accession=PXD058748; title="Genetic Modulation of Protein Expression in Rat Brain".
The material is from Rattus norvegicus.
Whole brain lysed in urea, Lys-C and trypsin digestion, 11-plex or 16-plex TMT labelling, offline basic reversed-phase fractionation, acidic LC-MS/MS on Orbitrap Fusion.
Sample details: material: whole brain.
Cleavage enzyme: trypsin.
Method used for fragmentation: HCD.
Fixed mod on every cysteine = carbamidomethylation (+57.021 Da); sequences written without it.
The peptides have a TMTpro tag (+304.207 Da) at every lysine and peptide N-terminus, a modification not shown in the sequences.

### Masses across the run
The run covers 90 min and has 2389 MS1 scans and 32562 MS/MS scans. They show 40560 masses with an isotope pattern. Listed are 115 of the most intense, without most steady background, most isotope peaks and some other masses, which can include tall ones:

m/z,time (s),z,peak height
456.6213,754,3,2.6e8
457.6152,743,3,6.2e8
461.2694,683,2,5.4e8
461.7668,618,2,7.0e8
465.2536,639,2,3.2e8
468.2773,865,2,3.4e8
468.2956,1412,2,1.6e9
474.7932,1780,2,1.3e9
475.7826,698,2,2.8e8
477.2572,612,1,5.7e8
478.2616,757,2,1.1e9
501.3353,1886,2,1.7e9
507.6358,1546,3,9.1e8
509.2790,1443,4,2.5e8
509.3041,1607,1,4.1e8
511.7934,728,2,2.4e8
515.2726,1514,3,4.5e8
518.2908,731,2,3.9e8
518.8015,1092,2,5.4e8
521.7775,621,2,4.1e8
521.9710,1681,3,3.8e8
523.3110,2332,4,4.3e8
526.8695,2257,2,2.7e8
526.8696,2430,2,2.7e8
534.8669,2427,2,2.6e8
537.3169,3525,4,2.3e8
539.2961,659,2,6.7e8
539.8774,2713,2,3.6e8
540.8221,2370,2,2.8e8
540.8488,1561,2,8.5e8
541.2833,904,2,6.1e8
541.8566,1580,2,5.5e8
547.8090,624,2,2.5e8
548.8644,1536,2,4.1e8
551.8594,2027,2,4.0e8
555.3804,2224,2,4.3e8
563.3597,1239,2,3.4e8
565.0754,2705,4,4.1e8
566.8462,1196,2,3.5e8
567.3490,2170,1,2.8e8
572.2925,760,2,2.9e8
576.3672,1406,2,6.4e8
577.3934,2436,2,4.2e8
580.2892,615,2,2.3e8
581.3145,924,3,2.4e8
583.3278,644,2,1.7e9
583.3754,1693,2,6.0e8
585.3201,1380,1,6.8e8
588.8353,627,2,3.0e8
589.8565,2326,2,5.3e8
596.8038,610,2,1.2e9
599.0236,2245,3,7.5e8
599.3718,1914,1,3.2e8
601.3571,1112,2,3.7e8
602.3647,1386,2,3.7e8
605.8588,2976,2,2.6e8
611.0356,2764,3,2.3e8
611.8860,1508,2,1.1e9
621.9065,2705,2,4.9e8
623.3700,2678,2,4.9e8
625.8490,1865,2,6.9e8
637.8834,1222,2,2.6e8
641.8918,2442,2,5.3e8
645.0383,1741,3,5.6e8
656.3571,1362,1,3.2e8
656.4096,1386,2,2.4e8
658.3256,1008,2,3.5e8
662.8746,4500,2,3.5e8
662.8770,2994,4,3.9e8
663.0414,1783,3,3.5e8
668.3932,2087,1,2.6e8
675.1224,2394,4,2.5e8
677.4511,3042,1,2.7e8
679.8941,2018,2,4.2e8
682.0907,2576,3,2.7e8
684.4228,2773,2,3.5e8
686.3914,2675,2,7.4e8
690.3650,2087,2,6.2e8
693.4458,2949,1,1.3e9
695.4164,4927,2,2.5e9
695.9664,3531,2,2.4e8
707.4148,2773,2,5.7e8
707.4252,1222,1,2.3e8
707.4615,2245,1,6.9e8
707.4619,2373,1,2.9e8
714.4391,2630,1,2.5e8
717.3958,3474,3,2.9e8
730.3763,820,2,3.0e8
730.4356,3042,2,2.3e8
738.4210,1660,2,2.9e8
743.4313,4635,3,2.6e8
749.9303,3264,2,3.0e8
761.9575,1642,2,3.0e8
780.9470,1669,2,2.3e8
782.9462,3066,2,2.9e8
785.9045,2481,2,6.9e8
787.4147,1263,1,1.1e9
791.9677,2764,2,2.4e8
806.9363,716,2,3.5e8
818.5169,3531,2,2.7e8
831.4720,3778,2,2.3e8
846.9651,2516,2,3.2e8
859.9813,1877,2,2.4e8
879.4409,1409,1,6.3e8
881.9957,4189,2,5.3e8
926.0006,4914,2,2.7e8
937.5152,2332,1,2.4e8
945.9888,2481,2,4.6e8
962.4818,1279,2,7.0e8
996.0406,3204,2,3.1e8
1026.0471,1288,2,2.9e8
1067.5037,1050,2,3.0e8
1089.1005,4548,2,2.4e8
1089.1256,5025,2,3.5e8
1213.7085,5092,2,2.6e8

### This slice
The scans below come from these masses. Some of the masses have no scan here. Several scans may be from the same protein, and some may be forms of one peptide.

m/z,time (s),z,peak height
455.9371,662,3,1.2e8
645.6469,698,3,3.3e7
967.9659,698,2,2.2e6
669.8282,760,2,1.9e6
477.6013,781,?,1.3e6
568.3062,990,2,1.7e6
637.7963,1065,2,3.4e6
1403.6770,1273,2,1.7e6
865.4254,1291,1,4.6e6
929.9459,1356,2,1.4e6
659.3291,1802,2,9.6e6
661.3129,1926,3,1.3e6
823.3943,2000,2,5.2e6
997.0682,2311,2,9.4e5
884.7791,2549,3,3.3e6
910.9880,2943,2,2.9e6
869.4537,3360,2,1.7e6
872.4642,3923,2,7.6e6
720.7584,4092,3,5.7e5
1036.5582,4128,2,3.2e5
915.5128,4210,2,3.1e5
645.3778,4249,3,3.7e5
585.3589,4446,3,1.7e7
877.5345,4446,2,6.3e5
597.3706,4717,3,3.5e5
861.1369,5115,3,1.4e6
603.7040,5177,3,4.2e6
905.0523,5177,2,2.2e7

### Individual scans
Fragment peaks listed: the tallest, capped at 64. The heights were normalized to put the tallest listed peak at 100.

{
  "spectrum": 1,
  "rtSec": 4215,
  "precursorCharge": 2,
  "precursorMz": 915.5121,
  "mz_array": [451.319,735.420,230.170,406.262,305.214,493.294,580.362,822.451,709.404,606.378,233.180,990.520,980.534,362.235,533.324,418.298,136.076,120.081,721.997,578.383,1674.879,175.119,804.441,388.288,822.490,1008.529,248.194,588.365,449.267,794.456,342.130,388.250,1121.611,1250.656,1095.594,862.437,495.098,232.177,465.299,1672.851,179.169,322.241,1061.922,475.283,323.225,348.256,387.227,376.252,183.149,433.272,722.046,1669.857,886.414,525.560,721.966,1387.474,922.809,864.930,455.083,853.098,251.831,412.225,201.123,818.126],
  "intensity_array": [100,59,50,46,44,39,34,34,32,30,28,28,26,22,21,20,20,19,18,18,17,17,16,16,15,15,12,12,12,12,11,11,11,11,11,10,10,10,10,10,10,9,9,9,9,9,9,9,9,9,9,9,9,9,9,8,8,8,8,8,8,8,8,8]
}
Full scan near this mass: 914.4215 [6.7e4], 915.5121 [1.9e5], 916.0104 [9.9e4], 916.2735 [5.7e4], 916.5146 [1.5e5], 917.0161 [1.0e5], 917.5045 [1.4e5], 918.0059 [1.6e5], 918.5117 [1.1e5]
Top candidate: TSIESWIEEK (very high, 99%)
What each peak is:
201.123: internal SI
305.214: intact tag
406.262: b1
451.319: y1
465.299: a2
475.283: b2-18
493.294: b2
578.383: a3
580.362: y2
588.365: b3-18
606.378: b3
709.404: y3
735.420: b4
794.456: a5
804.441: b5-18
822.451: b5
822.490: y4
980.534: a6
990.520: b6-18
1008.529: b6
1095.594: y6
1121.611: b7
1250.656: b8

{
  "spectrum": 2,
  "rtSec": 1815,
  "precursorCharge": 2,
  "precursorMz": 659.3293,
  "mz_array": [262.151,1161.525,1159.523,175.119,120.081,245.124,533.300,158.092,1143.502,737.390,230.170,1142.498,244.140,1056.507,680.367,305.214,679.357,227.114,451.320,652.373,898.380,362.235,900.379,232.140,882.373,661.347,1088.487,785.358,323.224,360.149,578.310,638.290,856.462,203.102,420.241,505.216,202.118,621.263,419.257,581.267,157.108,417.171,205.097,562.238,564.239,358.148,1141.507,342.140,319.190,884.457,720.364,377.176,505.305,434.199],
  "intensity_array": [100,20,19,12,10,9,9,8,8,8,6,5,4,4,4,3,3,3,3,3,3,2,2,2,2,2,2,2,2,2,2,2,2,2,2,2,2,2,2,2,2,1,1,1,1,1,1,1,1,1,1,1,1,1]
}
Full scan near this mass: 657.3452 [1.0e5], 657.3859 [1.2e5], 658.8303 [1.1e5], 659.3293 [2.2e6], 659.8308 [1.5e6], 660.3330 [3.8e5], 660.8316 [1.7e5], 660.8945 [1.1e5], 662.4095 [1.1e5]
Top candidate: GGNFGFGDSR (very high, 99%)
What each peak is:
120.081: imm F
157.108: y1-18
158.092: y1-17
175.119: y1
205.097: internal FG
244.140: y2-18
245.124: y2-17
262.151: y2
305.214: intact tag
360.149: y3-17
362.235: b1
377.176: y3
417.171: y4-17
419.257: b2
434.199: y4
505.305: a3
533.300: b3
564.239: y5-17
581.267: y5
621.263: y6-17
638.290: y6
652.373: a4
680.367: b4
720.364: b5-17
737.390: b5
785.358: y7
856.462: a6
882.373: y8-17
884.457: b6
1056.507: b8

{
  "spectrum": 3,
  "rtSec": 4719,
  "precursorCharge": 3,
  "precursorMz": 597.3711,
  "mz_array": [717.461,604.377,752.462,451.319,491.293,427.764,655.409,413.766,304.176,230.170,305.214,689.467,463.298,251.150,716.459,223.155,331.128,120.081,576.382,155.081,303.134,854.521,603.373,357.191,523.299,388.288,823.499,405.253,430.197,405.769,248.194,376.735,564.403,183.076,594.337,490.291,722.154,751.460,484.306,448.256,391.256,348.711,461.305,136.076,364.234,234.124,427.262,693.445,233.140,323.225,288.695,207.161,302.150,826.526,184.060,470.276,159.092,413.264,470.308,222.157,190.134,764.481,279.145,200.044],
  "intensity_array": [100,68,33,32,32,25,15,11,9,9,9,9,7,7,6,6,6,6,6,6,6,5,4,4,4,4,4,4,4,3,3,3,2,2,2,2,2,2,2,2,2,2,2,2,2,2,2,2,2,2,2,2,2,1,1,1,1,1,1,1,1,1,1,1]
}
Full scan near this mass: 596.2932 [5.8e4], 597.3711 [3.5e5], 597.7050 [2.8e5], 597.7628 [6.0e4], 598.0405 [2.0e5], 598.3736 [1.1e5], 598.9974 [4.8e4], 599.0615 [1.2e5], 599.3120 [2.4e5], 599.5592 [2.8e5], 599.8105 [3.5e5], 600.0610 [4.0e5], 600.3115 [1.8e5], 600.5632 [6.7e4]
Top candidate: WLIHLAPGFK (very high, 99%)
What each peak is:
120.081: imm F
155.081: internal PG
159.092: imm W
223.155: internal IH-28
251.150: internal IH
302.150: internal PGF
305.214: intact tag
364.234: internal LIH
376.735: y4^2
427.764: b4^2
451.319: y1
463.298: a1
484.306: b5^2
491.293: b1
576.382: a2
604.377: b2
655.409: y3
689.467: a3
717.461: b3
752.462: y4
823.499: y5
826.526: a4
854.521: b4

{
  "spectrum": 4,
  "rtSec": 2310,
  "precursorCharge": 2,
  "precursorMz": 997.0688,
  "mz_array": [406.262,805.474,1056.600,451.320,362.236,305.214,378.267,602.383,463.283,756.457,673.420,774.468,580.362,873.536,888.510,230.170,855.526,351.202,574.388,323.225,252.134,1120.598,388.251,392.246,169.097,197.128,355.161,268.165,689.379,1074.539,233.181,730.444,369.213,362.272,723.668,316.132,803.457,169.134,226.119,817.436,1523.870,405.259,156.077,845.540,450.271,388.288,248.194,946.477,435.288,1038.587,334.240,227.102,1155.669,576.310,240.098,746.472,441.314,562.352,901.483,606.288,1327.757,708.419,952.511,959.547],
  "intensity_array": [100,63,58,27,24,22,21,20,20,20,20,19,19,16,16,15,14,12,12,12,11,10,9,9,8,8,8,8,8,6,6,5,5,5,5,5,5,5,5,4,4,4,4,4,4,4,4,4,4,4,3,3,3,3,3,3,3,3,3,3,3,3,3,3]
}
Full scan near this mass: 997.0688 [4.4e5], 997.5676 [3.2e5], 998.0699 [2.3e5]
Top candidate: TPVATVPAM[Oxidation]PQEK (very high, 99%)
What each peak is:
169.097: internal PA
169.134: internal PV-28
197.128: internal PV
226.119: internal PQ
268.165: internal PVA
305.214: intact tag
316.132: internal PAM[Oxidation]
355.161: internal PQE
369.213: internal PVAT
378.267: a1
406.262: b1
451.320: y1
562.352: y2-18
574.388: a3
580.362: y2
602.383: b3
673.420: b4
708.419: y3
746.472: a5
756.457: b5-18
774.468: b5
805.474: y4
845.540: a6
855.526: b6-18
873.536: b6
888.510: y5-64
952.511: y5
959.547: y6-64
1056.600: y7-64
1120.598: y7
1155.669: y8-64
1327.757: y10-64
1523.870: y12-64

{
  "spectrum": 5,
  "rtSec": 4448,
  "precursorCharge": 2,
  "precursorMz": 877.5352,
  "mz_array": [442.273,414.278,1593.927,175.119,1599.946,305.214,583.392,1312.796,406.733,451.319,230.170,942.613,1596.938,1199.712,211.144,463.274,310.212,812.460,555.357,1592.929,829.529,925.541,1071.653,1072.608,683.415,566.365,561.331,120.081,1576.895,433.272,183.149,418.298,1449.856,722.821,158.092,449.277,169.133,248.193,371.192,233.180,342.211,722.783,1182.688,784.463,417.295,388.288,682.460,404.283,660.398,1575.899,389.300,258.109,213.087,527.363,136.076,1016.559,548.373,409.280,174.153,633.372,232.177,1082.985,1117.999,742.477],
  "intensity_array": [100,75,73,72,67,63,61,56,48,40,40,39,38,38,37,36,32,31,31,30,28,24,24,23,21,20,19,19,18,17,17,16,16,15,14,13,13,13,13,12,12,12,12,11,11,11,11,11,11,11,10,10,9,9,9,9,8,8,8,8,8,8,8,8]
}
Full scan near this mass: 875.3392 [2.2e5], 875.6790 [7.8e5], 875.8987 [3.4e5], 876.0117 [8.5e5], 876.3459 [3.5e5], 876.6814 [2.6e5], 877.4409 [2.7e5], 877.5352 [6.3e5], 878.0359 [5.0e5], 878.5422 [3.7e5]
Top candidate: HLQEIFVPLVVR (very high, 99%)
What each peak is:
120.081: imm F
158.092: y1-17
175.119: y1
183.149: internal PL-28
211.144: internal PL
258.109: internal QE
305.214: intact tag
310.212: internal VPL
371.192: internal LQE
409.280: internal VPLV
414.278: a1
442.273: b1
527.363: a2
555.357: b2
566.365: y5-17
583.392: y5
682.460: y6
683.415: b3
784.463: a4
812.460: b4
829.529: y7
925.541: b5
942.613: y8
1071.653: y9
1072.608: b6
1182.688: y10-17
1199.712: y10
1312.796: y11

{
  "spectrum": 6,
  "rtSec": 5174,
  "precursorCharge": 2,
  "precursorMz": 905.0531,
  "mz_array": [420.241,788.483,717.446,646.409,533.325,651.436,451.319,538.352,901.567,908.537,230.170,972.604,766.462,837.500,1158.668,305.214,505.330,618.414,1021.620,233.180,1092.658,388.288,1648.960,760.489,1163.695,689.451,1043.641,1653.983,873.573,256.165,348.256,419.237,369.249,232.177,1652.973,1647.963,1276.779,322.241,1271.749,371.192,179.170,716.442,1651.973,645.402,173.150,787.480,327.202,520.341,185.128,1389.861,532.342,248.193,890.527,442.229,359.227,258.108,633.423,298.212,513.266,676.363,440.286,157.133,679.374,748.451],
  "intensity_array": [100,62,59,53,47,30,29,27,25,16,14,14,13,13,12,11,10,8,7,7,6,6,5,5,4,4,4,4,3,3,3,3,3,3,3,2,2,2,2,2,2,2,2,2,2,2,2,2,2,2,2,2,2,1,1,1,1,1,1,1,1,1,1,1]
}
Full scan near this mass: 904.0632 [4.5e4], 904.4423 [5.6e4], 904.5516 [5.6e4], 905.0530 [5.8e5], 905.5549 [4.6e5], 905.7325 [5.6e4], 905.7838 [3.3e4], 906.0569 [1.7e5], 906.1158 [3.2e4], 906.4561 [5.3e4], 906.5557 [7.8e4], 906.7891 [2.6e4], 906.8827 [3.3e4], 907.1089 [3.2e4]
Top candidate: DILAAIAADLSK (very high, 99%)
What each peak is:
157.133: internal LA-28
185.128: internal LA
256.165: internal LAA
258.108: internal AAD
298.212: internal ILA
305.214: intact tag
327.202: internal AAIA
369.249: internal ILAA
371.192: internal IAAD
420.241: b1
451.319: y1
505.330: a2
520.341: y2-18
533.325: b2
538.352: y2
618.414: a3
633.423: y3-18
646.409: b3
651.436: y3
689.451: a4
717.446: b4
748.451: y4-18
760.489: a5
766.462: y4
788.483: b5
837.500: y5
873.573: a6
890.527: y6-18
901.567: b6
908.537: y6
972.604: b7
1021.620: y7
1043.641: b8
1092.658: y8
1158.668: b9
1163.695: y9
1271.749: b10
1276.779: y10
1389.861: y11

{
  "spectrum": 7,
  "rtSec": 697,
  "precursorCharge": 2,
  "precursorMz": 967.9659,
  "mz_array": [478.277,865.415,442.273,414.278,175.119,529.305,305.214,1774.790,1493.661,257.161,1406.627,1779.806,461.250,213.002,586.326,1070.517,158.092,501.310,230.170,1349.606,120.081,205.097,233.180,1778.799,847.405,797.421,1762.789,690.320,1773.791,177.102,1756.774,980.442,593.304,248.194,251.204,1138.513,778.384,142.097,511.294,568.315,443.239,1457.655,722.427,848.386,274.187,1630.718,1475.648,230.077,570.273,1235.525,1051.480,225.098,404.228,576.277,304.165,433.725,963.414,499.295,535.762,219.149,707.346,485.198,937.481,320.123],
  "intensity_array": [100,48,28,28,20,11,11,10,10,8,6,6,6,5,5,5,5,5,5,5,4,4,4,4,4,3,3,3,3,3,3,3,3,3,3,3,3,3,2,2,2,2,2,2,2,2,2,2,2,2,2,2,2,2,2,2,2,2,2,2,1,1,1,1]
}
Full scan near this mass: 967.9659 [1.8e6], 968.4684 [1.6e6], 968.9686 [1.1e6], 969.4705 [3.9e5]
Top candidate: HSGPNSADSANDGFVR (very high, 99%)
What each peak is:
120.081: imm F
158.092: y1-17
175.119: y1
177.102: internal GF-28
205.097: internal GF
230.077: internal ND
257.161: y2-17
274.187: y2
304.165: internal GFV
305.214: intact tag
320.123: internal DGF
404.228: y3-17
414.278: a1
442.273: b1
461.250: y4-17
478.277: y4
485.198: internal PNSAD
501.310: a2
511.294: b2-18
529.305: b2
535.762: b8^2
568.315: b3-18
570.273: b9-18^2
576.277: y5-17
586.326: b3
593.304: y5
690.320: y6-17
707.346: y6
778.384: y7
797.421: b5
847.405: y8-18
848.386: y8-17
865.415: y8
937.481: b7-18
963.414: y9-17
980.442: y9
1051.480: y10
1070.517: b8
1138.513: y11
1235.525: y12-17
1349.606: y13
1406.627: y14
1457.655: b12
1475.648: y15-18
1493.661: y15

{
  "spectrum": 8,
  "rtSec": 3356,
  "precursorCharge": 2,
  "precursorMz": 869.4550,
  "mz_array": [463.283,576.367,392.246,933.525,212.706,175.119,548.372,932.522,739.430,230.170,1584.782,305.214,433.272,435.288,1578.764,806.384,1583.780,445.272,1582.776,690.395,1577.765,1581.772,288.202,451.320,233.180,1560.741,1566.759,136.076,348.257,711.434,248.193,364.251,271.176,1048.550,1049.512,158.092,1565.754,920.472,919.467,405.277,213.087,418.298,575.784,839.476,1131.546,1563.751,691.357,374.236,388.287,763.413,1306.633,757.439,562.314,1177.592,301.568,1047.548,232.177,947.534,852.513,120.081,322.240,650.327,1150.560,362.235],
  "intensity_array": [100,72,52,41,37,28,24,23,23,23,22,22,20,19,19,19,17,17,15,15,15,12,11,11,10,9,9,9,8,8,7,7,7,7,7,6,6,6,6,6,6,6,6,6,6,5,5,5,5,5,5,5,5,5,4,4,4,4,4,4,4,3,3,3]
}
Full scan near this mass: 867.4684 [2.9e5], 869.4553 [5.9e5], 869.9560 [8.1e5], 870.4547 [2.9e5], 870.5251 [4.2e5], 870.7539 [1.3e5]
Top candidate: QEEDLETMAVLR (very high, 99%)
What each peak is:
158.092: y1-17
175.119: y1
271.176: y2-17
288.202: y2
305.214: intact tag
405.277: a1
433.272: b1
562.314: b2
690.395: y6
691.357: b3
806.384: b4
919.467: b5
920.472: b5 13C
932.522: y8
1047.548: y9
1131.546: b7-18

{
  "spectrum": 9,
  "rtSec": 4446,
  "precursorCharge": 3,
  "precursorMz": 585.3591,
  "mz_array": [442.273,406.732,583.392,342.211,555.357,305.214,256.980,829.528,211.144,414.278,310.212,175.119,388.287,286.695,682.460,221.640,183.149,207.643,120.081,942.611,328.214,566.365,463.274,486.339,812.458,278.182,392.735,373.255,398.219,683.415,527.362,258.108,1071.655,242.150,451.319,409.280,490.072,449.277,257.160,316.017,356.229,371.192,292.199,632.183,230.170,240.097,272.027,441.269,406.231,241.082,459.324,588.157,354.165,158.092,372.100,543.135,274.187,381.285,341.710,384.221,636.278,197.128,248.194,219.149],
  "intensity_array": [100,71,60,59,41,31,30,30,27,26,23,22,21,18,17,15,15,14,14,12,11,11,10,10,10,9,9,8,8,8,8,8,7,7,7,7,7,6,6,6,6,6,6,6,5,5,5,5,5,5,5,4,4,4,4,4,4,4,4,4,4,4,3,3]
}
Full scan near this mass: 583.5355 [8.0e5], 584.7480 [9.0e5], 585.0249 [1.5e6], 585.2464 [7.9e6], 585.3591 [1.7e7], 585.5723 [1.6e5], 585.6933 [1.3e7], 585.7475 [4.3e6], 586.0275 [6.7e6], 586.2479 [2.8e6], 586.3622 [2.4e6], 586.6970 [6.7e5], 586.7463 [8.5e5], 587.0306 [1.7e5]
Same neutral mass as scan 5, at another charge and at about the same time. Shared peaks include that scan's b3, b4, y1, y5, y6, y7, y8 and y9.
Top candidate: HLQEIFVPLVVR (very high, 99%)
What each peak is:
120.081: imm F
158.092: y1-17
175.119: y1
183.149: internal PL-28
197.128: internal VP
211.144: internal PL
221.640: b1^2
240.097: internal QE-18
242.150: internal LQ
257.160: y2-17
258.108: internal QE
274.187: y2
278.182: b2^2
292.199: y5^2
305.214: intact tag
310.212: internal VPL
342.211: b3^2
356.229: y3-17
371.192: internal LQE
373.255: y3
398.219: b4-17^2
406.732: b4^2
409.280: internal VPLV
414.278: a1
442.273: b1
463.274: b5^2
486.339: y4
527.362: a2
555.357: b2
566.365: y5-17
583.392: y5
682.460: y6
683.415: b3
812.458: b4
829.528: y7
942.611: y8
1071.655: y9

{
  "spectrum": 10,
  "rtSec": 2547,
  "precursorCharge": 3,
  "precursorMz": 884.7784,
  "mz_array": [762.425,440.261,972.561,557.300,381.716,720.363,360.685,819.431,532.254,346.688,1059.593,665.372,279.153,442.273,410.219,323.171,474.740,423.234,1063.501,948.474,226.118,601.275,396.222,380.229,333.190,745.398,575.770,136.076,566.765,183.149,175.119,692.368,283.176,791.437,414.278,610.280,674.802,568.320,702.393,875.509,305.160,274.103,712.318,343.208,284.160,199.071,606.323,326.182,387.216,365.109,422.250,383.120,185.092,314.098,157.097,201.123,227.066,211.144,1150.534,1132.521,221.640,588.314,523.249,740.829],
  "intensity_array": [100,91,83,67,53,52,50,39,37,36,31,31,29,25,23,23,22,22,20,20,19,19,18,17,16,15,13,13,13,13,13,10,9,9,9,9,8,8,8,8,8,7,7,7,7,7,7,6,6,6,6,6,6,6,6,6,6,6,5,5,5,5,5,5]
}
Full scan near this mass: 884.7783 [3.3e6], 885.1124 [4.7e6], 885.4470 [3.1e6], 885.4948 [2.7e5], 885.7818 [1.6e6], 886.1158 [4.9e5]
Top candidate: HDYVEDSSEGGLSPLPPQPPAR (very high, 99%)
What each peak is:
136.076: imm Y
157.097: internal SP-28
175.119: y1
183.149: internal PL-28
185.092: internal SP
201.123: internal LS
211.144: internal PL
221.640: b1^2
226.118: internal PQ
274.103: internal SEG
279.153: b2^2
323.171: internal PPQ
326.182: y3-17
333.190: y6^2
343.208: y3
360.685: b3^2
381.716: y7^2
410.219: b4^2
414.278: a1
422.250: y4-18
423.234: y4-17
440.261: y4
442.273: b1
474.740: b5^2
523.249: b6-18^2
532.254: b6^2
557.300: b2
566.765: b7-18^2
568.320: y5
575.770: b7^2
588.314: internal PPQPPA
610.280: b8-18^2
665.372: y6
674.802: b9-18^2
692.368: a3
712.318: b10^2
720.363: b3
740.829: b11^2
745.398: y7-17
762.425: y7
791.437: a4
819.431: b4
875.509: y8
948.474: b5
972.561: y9
1059.593: y10
1063.501: b6
1132.521: b7-18
1150.534: b7

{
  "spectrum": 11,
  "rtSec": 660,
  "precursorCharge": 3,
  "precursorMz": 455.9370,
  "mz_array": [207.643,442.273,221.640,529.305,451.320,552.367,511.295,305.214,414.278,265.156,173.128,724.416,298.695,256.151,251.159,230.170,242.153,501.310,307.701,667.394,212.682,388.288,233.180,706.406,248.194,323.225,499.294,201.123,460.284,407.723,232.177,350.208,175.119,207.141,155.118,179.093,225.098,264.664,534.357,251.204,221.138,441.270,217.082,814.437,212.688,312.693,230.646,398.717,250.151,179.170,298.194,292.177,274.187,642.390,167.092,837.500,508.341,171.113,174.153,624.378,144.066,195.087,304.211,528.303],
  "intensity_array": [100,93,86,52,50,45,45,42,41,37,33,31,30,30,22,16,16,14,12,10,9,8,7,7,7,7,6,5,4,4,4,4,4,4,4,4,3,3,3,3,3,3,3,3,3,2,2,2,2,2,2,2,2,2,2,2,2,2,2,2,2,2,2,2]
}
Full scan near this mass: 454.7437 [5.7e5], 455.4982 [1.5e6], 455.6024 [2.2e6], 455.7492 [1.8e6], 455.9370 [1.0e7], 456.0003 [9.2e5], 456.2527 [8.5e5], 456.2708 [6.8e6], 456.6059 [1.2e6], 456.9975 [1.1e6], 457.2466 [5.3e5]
Top candidate: HSIGDTK (very high, 99%)
What each peak is:
171.113: internal IG
173.128: internal SI-28
201.123: internal SI
217.082: internal DT
221.640: b1^2
256.151: b2-18^2
265.156: b2^2
305.214: intact tag
312.693: b3-18^2
350.208: b4^2
398.717: b5-18^2
407.723: b5^2
414.278: a1
442.273: b1
451.320: y1
501.310: a2
511.295: b2-18
529.305: b2
534.357: y2-18
552.367: y2
624.378: b3-18
642.390: b3
667.394: y3
706.406: y4-18
724.416: y4
814.437: b5
837.500: y5

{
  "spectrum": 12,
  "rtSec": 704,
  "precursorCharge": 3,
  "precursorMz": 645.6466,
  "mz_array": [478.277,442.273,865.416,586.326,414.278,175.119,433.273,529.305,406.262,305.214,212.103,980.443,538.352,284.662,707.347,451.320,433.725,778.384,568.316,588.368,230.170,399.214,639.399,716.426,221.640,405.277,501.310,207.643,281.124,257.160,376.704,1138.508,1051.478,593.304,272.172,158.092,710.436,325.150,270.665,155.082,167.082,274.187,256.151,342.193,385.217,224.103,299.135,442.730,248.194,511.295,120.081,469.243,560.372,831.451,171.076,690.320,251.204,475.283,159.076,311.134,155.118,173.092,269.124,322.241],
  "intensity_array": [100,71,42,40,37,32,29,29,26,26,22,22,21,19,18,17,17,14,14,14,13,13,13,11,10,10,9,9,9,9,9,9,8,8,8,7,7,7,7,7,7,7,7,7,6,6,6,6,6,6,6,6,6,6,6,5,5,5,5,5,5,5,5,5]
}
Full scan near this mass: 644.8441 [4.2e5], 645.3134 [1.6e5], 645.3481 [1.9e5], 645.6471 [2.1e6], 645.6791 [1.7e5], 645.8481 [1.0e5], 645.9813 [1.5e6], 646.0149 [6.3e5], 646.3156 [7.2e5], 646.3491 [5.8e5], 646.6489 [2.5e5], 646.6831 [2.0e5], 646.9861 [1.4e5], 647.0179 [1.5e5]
The same neutral mass as scan 7, at another charge and at about the same time. The peaks in common include that scan's y4, y5, y6, y7, y8, y9, y10 and y11.
Top candidate: HSGPNSADSANDGFVR (very high, 99%)
What each peak is:
120.081: imm F
155.082: internal GP
158.092: y1-17
159.076: internal SA
175.119: y1
212.103: internal PN
221.640: b1^2
256.151: b2-18^2
257.160: y2-17
269.124: internal GPN
274.187: y2
281.124: internal PNS-18
284.662: b3-18^2
299.135: internal PNS
305.214: intact tag
342.193: b4^2
399.214: b5^2
414.278: a1
433.725: b6-18^2
442.273: b1
442.730: b6^2
469.243: b7-18^2
478.277: y4
501.310: a2
511.295: b2-18
529.305: b2
568.316: b3-18
586.326: b3
593.304: y5
690.320: y6-17
707.347: y6
778.384: y7
865.416: y8
980.443: y9
1051.478: y10
1138.508: y11

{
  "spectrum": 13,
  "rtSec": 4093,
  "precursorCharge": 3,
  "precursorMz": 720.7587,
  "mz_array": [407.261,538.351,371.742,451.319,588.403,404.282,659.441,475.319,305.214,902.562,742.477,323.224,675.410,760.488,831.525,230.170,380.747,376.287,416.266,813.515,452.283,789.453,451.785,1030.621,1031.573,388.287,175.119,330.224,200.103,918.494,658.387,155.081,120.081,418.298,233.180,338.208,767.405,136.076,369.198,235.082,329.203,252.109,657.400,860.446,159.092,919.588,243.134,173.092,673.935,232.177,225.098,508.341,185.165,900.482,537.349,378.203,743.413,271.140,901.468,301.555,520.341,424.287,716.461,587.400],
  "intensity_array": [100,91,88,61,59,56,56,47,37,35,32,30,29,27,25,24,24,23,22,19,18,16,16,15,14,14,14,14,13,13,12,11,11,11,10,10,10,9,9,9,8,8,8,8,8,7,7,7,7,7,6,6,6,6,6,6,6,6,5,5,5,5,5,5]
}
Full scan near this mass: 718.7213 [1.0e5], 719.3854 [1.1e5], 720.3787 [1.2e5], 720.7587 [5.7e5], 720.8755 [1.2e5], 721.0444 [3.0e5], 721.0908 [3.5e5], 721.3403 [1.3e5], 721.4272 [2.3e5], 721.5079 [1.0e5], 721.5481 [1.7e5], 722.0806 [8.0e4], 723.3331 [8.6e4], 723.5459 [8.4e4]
Top candidate: VALATAAQVLENHSK (very high, 99%)
What each peak is:
155.081: internal AT-18
173.092: internal AT
200.103: internal AQ
225.098: internal HS
243.134: internal LE
252.109: internal NH
271.140: internal AAQ
305.214: intact tag
329.203: y3-18^2
338.208: y3^2
376.287: a1
404.282: b1
451.319: y1
475.319: b2
520.341: y2-18
538.351: y2
588.403: b3
657.400: y3-18
658.387: y3-17
659.441: b4
675.410: y3
742.477: b5-18
760.488: b5
789.453: y4
813.515: b6-18
831.525: b6
900.482: y5-18
901.468: y5-17
902.562: b7
918.494: y5
1030.621: b8
1031.573: y6

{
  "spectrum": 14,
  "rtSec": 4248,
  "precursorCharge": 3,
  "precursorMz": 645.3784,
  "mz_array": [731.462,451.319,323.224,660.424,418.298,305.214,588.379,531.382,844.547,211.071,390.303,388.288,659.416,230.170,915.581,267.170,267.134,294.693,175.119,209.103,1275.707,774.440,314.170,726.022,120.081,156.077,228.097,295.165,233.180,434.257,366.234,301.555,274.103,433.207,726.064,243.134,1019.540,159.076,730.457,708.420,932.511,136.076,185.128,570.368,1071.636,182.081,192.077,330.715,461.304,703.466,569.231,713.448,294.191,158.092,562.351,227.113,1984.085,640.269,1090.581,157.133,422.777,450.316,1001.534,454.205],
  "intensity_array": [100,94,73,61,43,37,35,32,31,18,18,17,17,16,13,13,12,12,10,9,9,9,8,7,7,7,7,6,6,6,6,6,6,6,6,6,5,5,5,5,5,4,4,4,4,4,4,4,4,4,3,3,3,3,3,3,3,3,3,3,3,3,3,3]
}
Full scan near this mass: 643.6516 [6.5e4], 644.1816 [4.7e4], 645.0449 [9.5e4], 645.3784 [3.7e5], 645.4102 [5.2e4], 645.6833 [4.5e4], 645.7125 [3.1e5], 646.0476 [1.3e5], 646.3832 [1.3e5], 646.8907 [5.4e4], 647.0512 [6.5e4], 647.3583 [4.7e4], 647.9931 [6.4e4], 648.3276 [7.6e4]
Top candidate: ILEALASSADAHK (very high, 99%)
What each peak is:
157.133: internal AL-28
159.076: internal AS
185.128: internal AL
209.103: internal AH
243.134: internal LE
274.103: internal SAD
294.693: y2^2
305.214: intact tag
314.170: internal LEA
390.303: a1
418.298: b1
451.319: y1
531.382: b2
570.368: y2-18
588.379: y2
659.416: y3
660.424: b3
703.466: a4
713.448: b4-18
731.462: b4
774.440: y4
844.547: b5
915.581: b6
932.511: y6
1001.534: y7-18
1019.540: y7
1071.636: b8-18
1090.581: y8
1275.707: b10

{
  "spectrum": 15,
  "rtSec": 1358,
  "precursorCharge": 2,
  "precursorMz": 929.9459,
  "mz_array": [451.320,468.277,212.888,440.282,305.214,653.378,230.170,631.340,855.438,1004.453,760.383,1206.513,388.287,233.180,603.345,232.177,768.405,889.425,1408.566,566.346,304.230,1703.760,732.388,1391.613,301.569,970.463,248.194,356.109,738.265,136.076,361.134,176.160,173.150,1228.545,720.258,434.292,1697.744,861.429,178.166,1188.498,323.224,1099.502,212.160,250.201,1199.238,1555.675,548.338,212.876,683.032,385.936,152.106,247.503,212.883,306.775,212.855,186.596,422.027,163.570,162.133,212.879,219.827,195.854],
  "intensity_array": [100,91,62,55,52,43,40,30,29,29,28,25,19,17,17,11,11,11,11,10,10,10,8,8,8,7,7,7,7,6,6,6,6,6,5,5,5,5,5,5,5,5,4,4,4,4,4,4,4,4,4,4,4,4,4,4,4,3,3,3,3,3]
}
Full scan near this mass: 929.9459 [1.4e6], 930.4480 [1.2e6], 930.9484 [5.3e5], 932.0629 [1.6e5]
Top candidate: YYEEDSDSDK (very high, 99%)
What each peak is:
136.076: imm Y
305.214: intact tag
434.292: y1-17
440.282: a1
451.320: y1
468.277: b1
548.338: y2-18
566.346: y2
603.345: a2
631.340: b2
653.378: y3
732.388: a3
760.383: b3
768.405: y4
855.438: y5
861.429: a4
889.425: b4
970.463: y6
1004.453: b5
1099.502: y7
1188.498: b7-18
1206.513: b7
1228.545: y8
1391.613: y9
1408.566: b9

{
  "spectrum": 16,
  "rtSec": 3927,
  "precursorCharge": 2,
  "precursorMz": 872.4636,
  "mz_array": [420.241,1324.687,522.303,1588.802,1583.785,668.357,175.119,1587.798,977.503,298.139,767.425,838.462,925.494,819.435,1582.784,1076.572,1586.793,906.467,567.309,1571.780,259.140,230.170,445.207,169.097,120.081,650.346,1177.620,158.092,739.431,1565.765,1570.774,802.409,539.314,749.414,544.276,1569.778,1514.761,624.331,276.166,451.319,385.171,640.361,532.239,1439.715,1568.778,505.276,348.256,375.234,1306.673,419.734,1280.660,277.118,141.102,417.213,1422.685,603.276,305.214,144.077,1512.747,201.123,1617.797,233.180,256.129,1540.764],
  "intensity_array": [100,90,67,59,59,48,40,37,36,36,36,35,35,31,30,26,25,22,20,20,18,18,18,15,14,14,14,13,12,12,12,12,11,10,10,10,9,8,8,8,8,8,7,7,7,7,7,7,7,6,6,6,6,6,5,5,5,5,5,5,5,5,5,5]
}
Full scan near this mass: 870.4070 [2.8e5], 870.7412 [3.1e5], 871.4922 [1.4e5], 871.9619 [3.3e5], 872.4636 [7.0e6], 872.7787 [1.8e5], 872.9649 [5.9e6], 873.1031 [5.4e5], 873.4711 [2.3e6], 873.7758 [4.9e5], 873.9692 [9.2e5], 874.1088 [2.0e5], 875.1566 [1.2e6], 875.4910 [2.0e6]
Top candidate: DFTVASPAEFVTR (very high, 99%)
What each peak is:
120.081: imm F
141.102: internal PA-28
158.092: y1-17
169.097: internal PA
175.119: y1
201.123: internal TV
256.129: internal ASP
259.140: y2-17
276.166: y2
277.118: internal EF
298.139: internal PAE
305.214: intact tag
375.234: y3
385.171: internal SPAE
420.241: b1
445.207: internal PAEF
505.276: y4-17
522.303: y4
539.314: a2
544.276: internal PAEFV
567.309: b2
640.361: a3
650.346: b3-18
668.357: b3
739.431: a4
749.414: b4-18
767.425: b4
802.409: y7-17
819.435: y7
838.462: b5
906.467: y8
925.494: b6
977.503: y9
1076.572: y10
1177.620: y11
1306.673: y12-18
1324.687: y12

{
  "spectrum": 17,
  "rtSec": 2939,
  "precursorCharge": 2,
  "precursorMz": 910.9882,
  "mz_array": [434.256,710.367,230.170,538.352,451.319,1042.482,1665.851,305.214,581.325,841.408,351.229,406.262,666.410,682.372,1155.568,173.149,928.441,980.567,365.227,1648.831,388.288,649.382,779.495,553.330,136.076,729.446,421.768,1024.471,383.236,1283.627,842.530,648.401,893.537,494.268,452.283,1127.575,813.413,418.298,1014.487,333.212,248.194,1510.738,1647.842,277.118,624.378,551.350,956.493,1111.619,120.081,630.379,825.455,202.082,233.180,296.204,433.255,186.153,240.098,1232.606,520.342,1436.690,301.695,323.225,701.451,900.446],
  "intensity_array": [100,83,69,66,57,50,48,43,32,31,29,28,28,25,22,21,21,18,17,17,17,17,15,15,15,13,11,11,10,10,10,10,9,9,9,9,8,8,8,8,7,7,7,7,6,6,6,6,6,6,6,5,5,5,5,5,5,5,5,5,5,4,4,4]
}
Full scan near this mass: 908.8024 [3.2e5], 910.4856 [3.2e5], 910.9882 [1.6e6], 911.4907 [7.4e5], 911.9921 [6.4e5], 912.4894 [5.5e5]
Top candidate: EFEMSNLQSK (very high, 99%)
What each peak is:
120.081: imm F
202.082: internal SN
277.118: internal FE
305.214: intact tag
406.262: a1
434.256: b1
451.319: y1
520.342: y2-18
538.352: y2
553.330: a2
581.325: b2
648.401: y3-18
649.382: y3-17
666.410: y3
682.372: a3
710.367: b3
779.495: y4
813.413: a4
841.408: b4
893.537: y5
900.446: a5
928.441: b5
980.567: y6
1014.487: a6
1024.471: b6-18
1042.482: b6
1111.619: y7
1127.575: a7
1155.568: b7
1283.627: b8

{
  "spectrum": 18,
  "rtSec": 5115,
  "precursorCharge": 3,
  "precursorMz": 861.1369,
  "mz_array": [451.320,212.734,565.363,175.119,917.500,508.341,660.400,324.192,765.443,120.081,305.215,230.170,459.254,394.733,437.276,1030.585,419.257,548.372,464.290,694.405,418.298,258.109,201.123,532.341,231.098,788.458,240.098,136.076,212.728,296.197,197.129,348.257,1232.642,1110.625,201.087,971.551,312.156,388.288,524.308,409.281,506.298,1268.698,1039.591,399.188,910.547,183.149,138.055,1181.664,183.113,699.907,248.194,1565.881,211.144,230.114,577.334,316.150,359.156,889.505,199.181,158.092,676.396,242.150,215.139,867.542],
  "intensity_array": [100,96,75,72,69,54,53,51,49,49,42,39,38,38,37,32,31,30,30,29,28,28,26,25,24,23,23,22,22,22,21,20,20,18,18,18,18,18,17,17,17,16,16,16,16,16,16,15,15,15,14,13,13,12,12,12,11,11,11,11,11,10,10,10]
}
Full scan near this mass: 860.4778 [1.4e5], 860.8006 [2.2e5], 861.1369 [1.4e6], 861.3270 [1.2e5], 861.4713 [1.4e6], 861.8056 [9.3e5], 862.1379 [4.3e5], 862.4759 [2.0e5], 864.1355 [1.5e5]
Top candidate: NLQQEISDLTEQIAEGGK (very high, 99%)
What each peak is:
240.098: internal AEG-18
258.109: internal AEG
305.215: intact tag
316.150: internal ISD
359.156: internal TEQ
419.257: b1
451.320: y1
508.341: y2
532.341: b2
565.363: y3
660.400: b3
676.396: y4-18
694.405: y4
765.443: y5
788.458: b4
889.505: a5
917.500: b5
1030.585: b6
1232.642: b8

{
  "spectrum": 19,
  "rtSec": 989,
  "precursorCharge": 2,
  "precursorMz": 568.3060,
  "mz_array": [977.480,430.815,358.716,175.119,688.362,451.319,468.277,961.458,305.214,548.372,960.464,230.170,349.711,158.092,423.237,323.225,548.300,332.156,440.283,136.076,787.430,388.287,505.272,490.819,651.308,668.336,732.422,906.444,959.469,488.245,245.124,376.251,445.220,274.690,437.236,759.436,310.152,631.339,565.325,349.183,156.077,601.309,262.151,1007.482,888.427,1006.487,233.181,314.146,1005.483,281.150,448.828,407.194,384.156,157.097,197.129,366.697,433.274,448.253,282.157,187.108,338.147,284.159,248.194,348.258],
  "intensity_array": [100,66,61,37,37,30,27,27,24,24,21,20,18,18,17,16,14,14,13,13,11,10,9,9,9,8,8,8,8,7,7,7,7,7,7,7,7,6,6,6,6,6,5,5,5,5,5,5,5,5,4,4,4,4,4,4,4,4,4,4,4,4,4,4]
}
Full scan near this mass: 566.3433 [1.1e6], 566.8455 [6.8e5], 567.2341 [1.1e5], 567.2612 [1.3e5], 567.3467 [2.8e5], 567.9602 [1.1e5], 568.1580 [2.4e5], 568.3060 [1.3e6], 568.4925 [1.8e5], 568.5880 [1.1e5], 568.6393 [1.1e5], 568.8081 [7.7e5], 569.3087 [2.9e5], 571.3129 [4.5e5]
Top candidate: YYGVSSR (very high, 99%)
What each peak is:
136.076: imm Y
158.092: y1-17
175.119: y1
245.124: y2-17
262.151: y2
305.214: intact tag
332.156: y3-17
349.183: y3
407.194: internal YGVS
440.283: a1
448.253: y4
468.277: b1
488.245: y5-17
505.272: y5
631.339: b2
651.308: y6-17
668.336: y6
688.362: b3
759.436: a4
787.430: b4

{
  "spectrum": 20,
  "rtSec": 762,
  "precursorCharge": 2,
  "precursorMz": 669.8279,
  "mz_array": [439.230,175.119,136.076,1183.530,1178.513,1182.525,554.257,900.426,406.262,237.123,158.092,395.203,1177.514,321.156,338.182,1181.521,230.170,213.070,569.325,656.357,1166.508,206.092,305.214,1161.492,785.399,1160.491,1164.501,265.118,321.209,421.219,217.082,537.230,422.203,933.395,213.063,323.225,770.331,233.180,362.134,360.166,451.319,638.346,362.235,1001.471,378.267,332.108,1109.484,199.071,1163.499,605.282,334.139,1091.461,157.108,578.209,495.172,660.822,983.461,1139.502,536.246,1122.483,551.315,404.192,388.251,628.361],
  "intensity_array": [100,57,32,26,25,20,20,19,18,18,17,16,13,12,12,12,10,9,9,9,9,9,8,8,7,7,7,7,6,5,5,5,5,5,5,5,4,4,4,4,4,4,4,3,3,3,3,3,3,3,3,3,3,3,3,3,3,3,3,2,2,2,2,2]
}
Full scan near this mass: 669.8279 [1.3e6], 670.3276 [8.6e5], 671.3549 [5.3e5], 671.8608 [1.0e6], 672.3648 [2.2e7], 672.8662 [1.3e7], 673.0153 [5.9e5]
Top candidate: TYSEDTYR (very high, 99%)
What each peak is:
136.076: imm Y
157.108: y1-18
158.092: y1-17
175.119: y1
199.071: internal SE-18
217.082: internal SE
237.123: internal TY-28
265.118: internal TY
305.214: intact tag
321.156: y2-17
332.108: internal SED
338.182: y2
378.267: a1
406.262: b1
421.219: y3-18
422.203: y3-17
439.230: y3
495.172: internal YSED
536.246: y4-18
537.230: y4-17
551.315: b2-18
554.257: y4
569.325: b2
628.361: a3
638.346: b3-18
656.357: b3
660.822: prec-18^2
770.331: y6
785.399: b4
900.426: b5
933.395: y7
983.461: b6-18
1001.471: b6

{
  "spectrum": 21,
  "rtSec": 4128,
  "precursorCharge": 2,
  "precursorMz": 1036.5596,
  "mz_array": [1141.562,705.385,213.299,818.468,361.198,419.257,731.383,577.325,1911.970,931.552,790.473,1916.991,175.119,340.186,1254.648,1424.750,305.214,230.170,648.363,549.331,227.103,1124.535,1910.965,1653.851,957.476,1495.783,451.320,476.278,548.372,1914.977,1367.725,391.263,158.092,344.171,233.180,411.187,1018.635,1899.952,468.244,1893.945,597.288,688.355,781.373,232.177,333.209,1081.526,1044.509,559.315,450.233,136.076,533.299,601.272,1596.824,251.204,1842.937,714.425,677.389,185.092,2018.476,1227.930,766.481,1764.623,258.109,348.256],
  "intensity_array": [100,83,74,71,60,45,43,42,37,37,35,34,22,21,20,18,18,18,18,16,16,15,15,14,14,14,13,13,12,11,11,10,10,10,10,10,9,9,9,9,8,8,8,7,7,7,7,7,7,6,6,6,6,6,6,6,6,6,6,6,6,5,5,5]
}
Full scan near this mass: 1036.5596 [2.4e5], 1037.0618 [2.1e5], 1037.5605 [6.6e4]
Top candidate: NGTAGLIPSPELQEWR (very high, 99%)
What each peak is:
158.092: y1-17
175.119: y1
185.092: internal PS
227.103: internal PE
258.109: internal QE
305.214: intact tag
340.186: internal PEL
344.171: y2-17
361.198: y2
391.263: a1
411.187: internal PSPE
419.257: b1
468.244: internal PELQ
476.278: b2
549.331: a3
559.315: b3-18
577.325: b3
597.288: internal PELQE
601.272: y4-17
648.363: b4
677.389: a5
688.355: b5-17
705.385: b5
731.383: y5
790.473: a6
818.468: b6
931.552: b7
957.476: y7
1044.509: y8
1124.535: y9-17
1141.562: y9
1254.648: y10
1367.725: y11
1424.750: y12
1495.783: y13
1596.824: y14
1653.851: y15

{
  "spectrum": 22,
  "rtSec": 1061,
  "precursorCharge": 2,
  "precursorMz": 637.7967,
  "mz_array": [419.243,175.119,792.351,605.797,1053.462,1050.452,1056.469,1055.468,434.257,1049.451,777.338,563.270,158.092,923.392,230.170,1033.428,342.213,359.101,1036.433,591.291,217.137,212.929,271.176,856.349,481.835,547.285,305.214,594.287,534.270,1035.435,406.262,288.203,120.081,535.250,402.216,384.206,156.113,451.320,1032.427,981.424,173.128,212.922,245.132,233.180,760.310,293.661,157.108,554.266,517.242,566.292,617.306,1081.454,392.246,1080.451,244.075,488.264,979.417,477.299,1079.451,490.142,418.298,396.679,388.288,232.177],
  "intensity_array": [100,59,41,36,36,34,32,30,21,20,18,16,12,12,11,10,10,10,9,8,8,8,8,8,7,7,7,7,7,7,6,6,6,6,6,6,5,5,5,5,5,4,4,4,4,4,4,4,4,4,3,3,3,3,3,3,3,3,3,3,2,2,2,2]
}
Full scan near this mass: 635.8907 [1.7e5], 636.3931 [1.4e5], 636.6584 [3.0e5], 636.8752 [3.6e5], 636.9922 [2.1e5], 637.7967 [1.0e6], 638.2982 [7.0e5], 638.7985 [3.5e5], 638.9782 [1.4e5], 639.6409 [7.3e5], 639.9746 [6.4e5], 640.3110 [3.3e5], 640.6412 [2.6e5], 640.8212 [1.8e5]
Top candidate: ECM[Oxidation]DMLR (very high, 99%)
What each peak is:
157.108: y1-18
158.092: y1-17
175.119: y1
271.176: y2-17
288.203: y2
305.214: intact tag
402.216: y3-17
406.262: a1
419.243: y3
434.257: b1
517.242: y4-17
534.270: y4
566.292: a2
594.287: b2
605.797: prec-64^2
617.306: y5-64
777.338: y6-64
792.351: b4-64
856.349: b4
923.392: b5-64

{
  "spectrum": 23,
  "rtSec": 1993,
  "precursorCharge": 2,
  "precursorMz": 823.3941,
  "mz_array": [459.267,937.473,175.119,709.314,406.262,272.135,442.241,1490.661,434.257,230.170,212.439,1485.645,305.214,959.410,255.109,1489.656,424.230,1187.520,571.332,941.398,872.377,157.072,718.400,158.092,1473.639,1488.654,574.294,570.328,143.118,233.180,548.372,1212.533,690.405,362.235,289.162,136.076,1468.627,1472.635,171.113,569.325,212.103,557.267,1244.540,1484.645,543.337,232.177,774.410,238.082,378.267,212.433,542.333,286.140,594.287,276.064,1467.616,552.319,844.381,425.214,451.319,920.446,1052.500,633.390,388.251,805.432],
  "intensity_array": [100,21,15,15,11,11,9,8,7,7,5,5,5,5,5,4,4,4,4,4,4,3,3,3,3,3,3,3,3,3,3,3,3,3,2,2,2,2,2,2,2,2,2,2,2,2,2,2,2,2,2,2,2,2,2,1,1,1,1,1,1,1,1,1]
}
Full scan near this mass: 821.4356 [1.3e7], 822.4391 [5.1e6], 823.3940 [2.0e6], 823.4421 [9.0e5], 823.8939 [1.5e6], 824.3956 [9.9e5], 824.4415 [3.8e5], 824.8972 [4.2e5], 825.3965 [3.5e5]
Top candidate: ECDYSIDGINR (very high, 99%)
What each peak is:
136.076: imm Y
143.118: internal GI-28
158.092: y1-17
171.113: internal GI
175.119: y1
272.135: y2-17
276.064: internal CD
286.140: internal IDG
289.162: y2
305.214: intact tag
406.262: a1
434.257: b1
442.241: y4-17
459.267: y4
557.267: y5-17
574.294: y5
594.287: b2
709.314: b3
774.410: y7
844.381: a4
872.377: b4
920.446: y8-17
937.473: y8
941.398: b5-18
959.410: b5
1052.500: y9
1187.520: b7
1212.533: y10
1244.540: b8

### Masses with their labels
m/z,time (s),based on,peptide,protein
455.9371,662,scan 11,HSIGDTK,Gls
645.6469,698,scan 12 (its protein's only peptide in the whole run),HSGPNSADSANDGFVR,Hnrnpf (rests on one peptide)
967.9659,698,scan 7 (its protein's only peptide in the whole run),HSGPNSADSANDGFVR,Hnrnpf (rests on one peptide)
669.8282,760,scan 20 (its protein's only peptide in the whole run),TYSEDTYR,Nr2c2 (rests on one peptide)
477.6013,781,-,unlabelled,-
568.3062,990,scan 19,YYGVSSR,Bsn
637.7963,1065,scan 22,ECM[Oxidation]DMLR,Gls
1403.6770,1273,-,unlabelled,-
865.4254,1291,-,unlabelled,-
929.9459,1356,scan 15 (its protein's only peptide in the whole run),YYEEDSDSDK,Pja1 (rests on one peptide)
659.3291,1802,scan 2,GGNFGFGDSR,Hnrnpa2b1
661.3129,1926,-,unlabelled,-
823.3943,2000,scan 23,ECDYSIDGINR,Tln2
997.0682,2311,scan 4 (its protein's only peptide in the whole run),TPVATVPAM[Oxidation]PQEK,Rrbp1 (rests on one peptide)
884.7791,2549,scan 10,HDYVEDSSEGGLSPLPPQPPAR,Bsn
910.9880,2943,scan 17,EFEMSNLQSK,Myh1
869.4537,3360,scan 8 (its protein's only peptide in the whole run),QEEDLETMAVLR,Optn (rests on one peptide)
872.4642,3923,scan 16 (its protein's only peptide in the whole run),DFTVASPAEFVTR,Acaca (rests on one peptide)
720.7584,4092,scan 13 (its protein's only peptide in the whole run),VALATAAQVLENHSK,Tbc1d22b (rests on one peptide)
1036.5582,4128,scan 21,NGTAGLIPSPELQEWR,Cask
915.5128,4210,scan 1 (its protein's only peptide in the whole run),TSIESWIEEK,Zdhhc6 (rests on one peptide)
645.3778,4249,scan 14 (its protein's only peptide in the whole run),ILEALASSADAHK,Lnpep (rests on one peptide)
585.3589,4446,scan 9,HLQEIFVPLVVR,Cadps2
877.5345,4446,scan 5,HLQEIFVPLVVR,Cadps2
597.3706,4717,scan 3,WLIHLAPGFK,Bles03
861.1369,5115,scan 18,NLQQEISDLTEQIAEGGK,Myh1
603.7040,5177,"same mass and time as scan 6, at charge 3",DILAAIAADLSK,Aldh3a2
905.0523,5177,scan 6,DILAAIAADLSK,Aldh3a2

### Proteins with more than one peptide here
- Scans 10 and 19: 2 peptides of Protein bassoon (Bsn, O88778). These scans cover residues 809-830 and 3417-3423 of its 3938 residues.
- Scans 11 and 22: 2 peptides of Glutaminase kidney isoform, mitochondrial (Gls, P13264). These scans cover residues 182-188 and 278-284 of its 674 residues.
- Scans 17 and 18: 2 peptides of Uncharacterized protein (Myh1, F1LRV9). These scans cover residues 1092-1101 and 1512-1529 of its 1943 residues.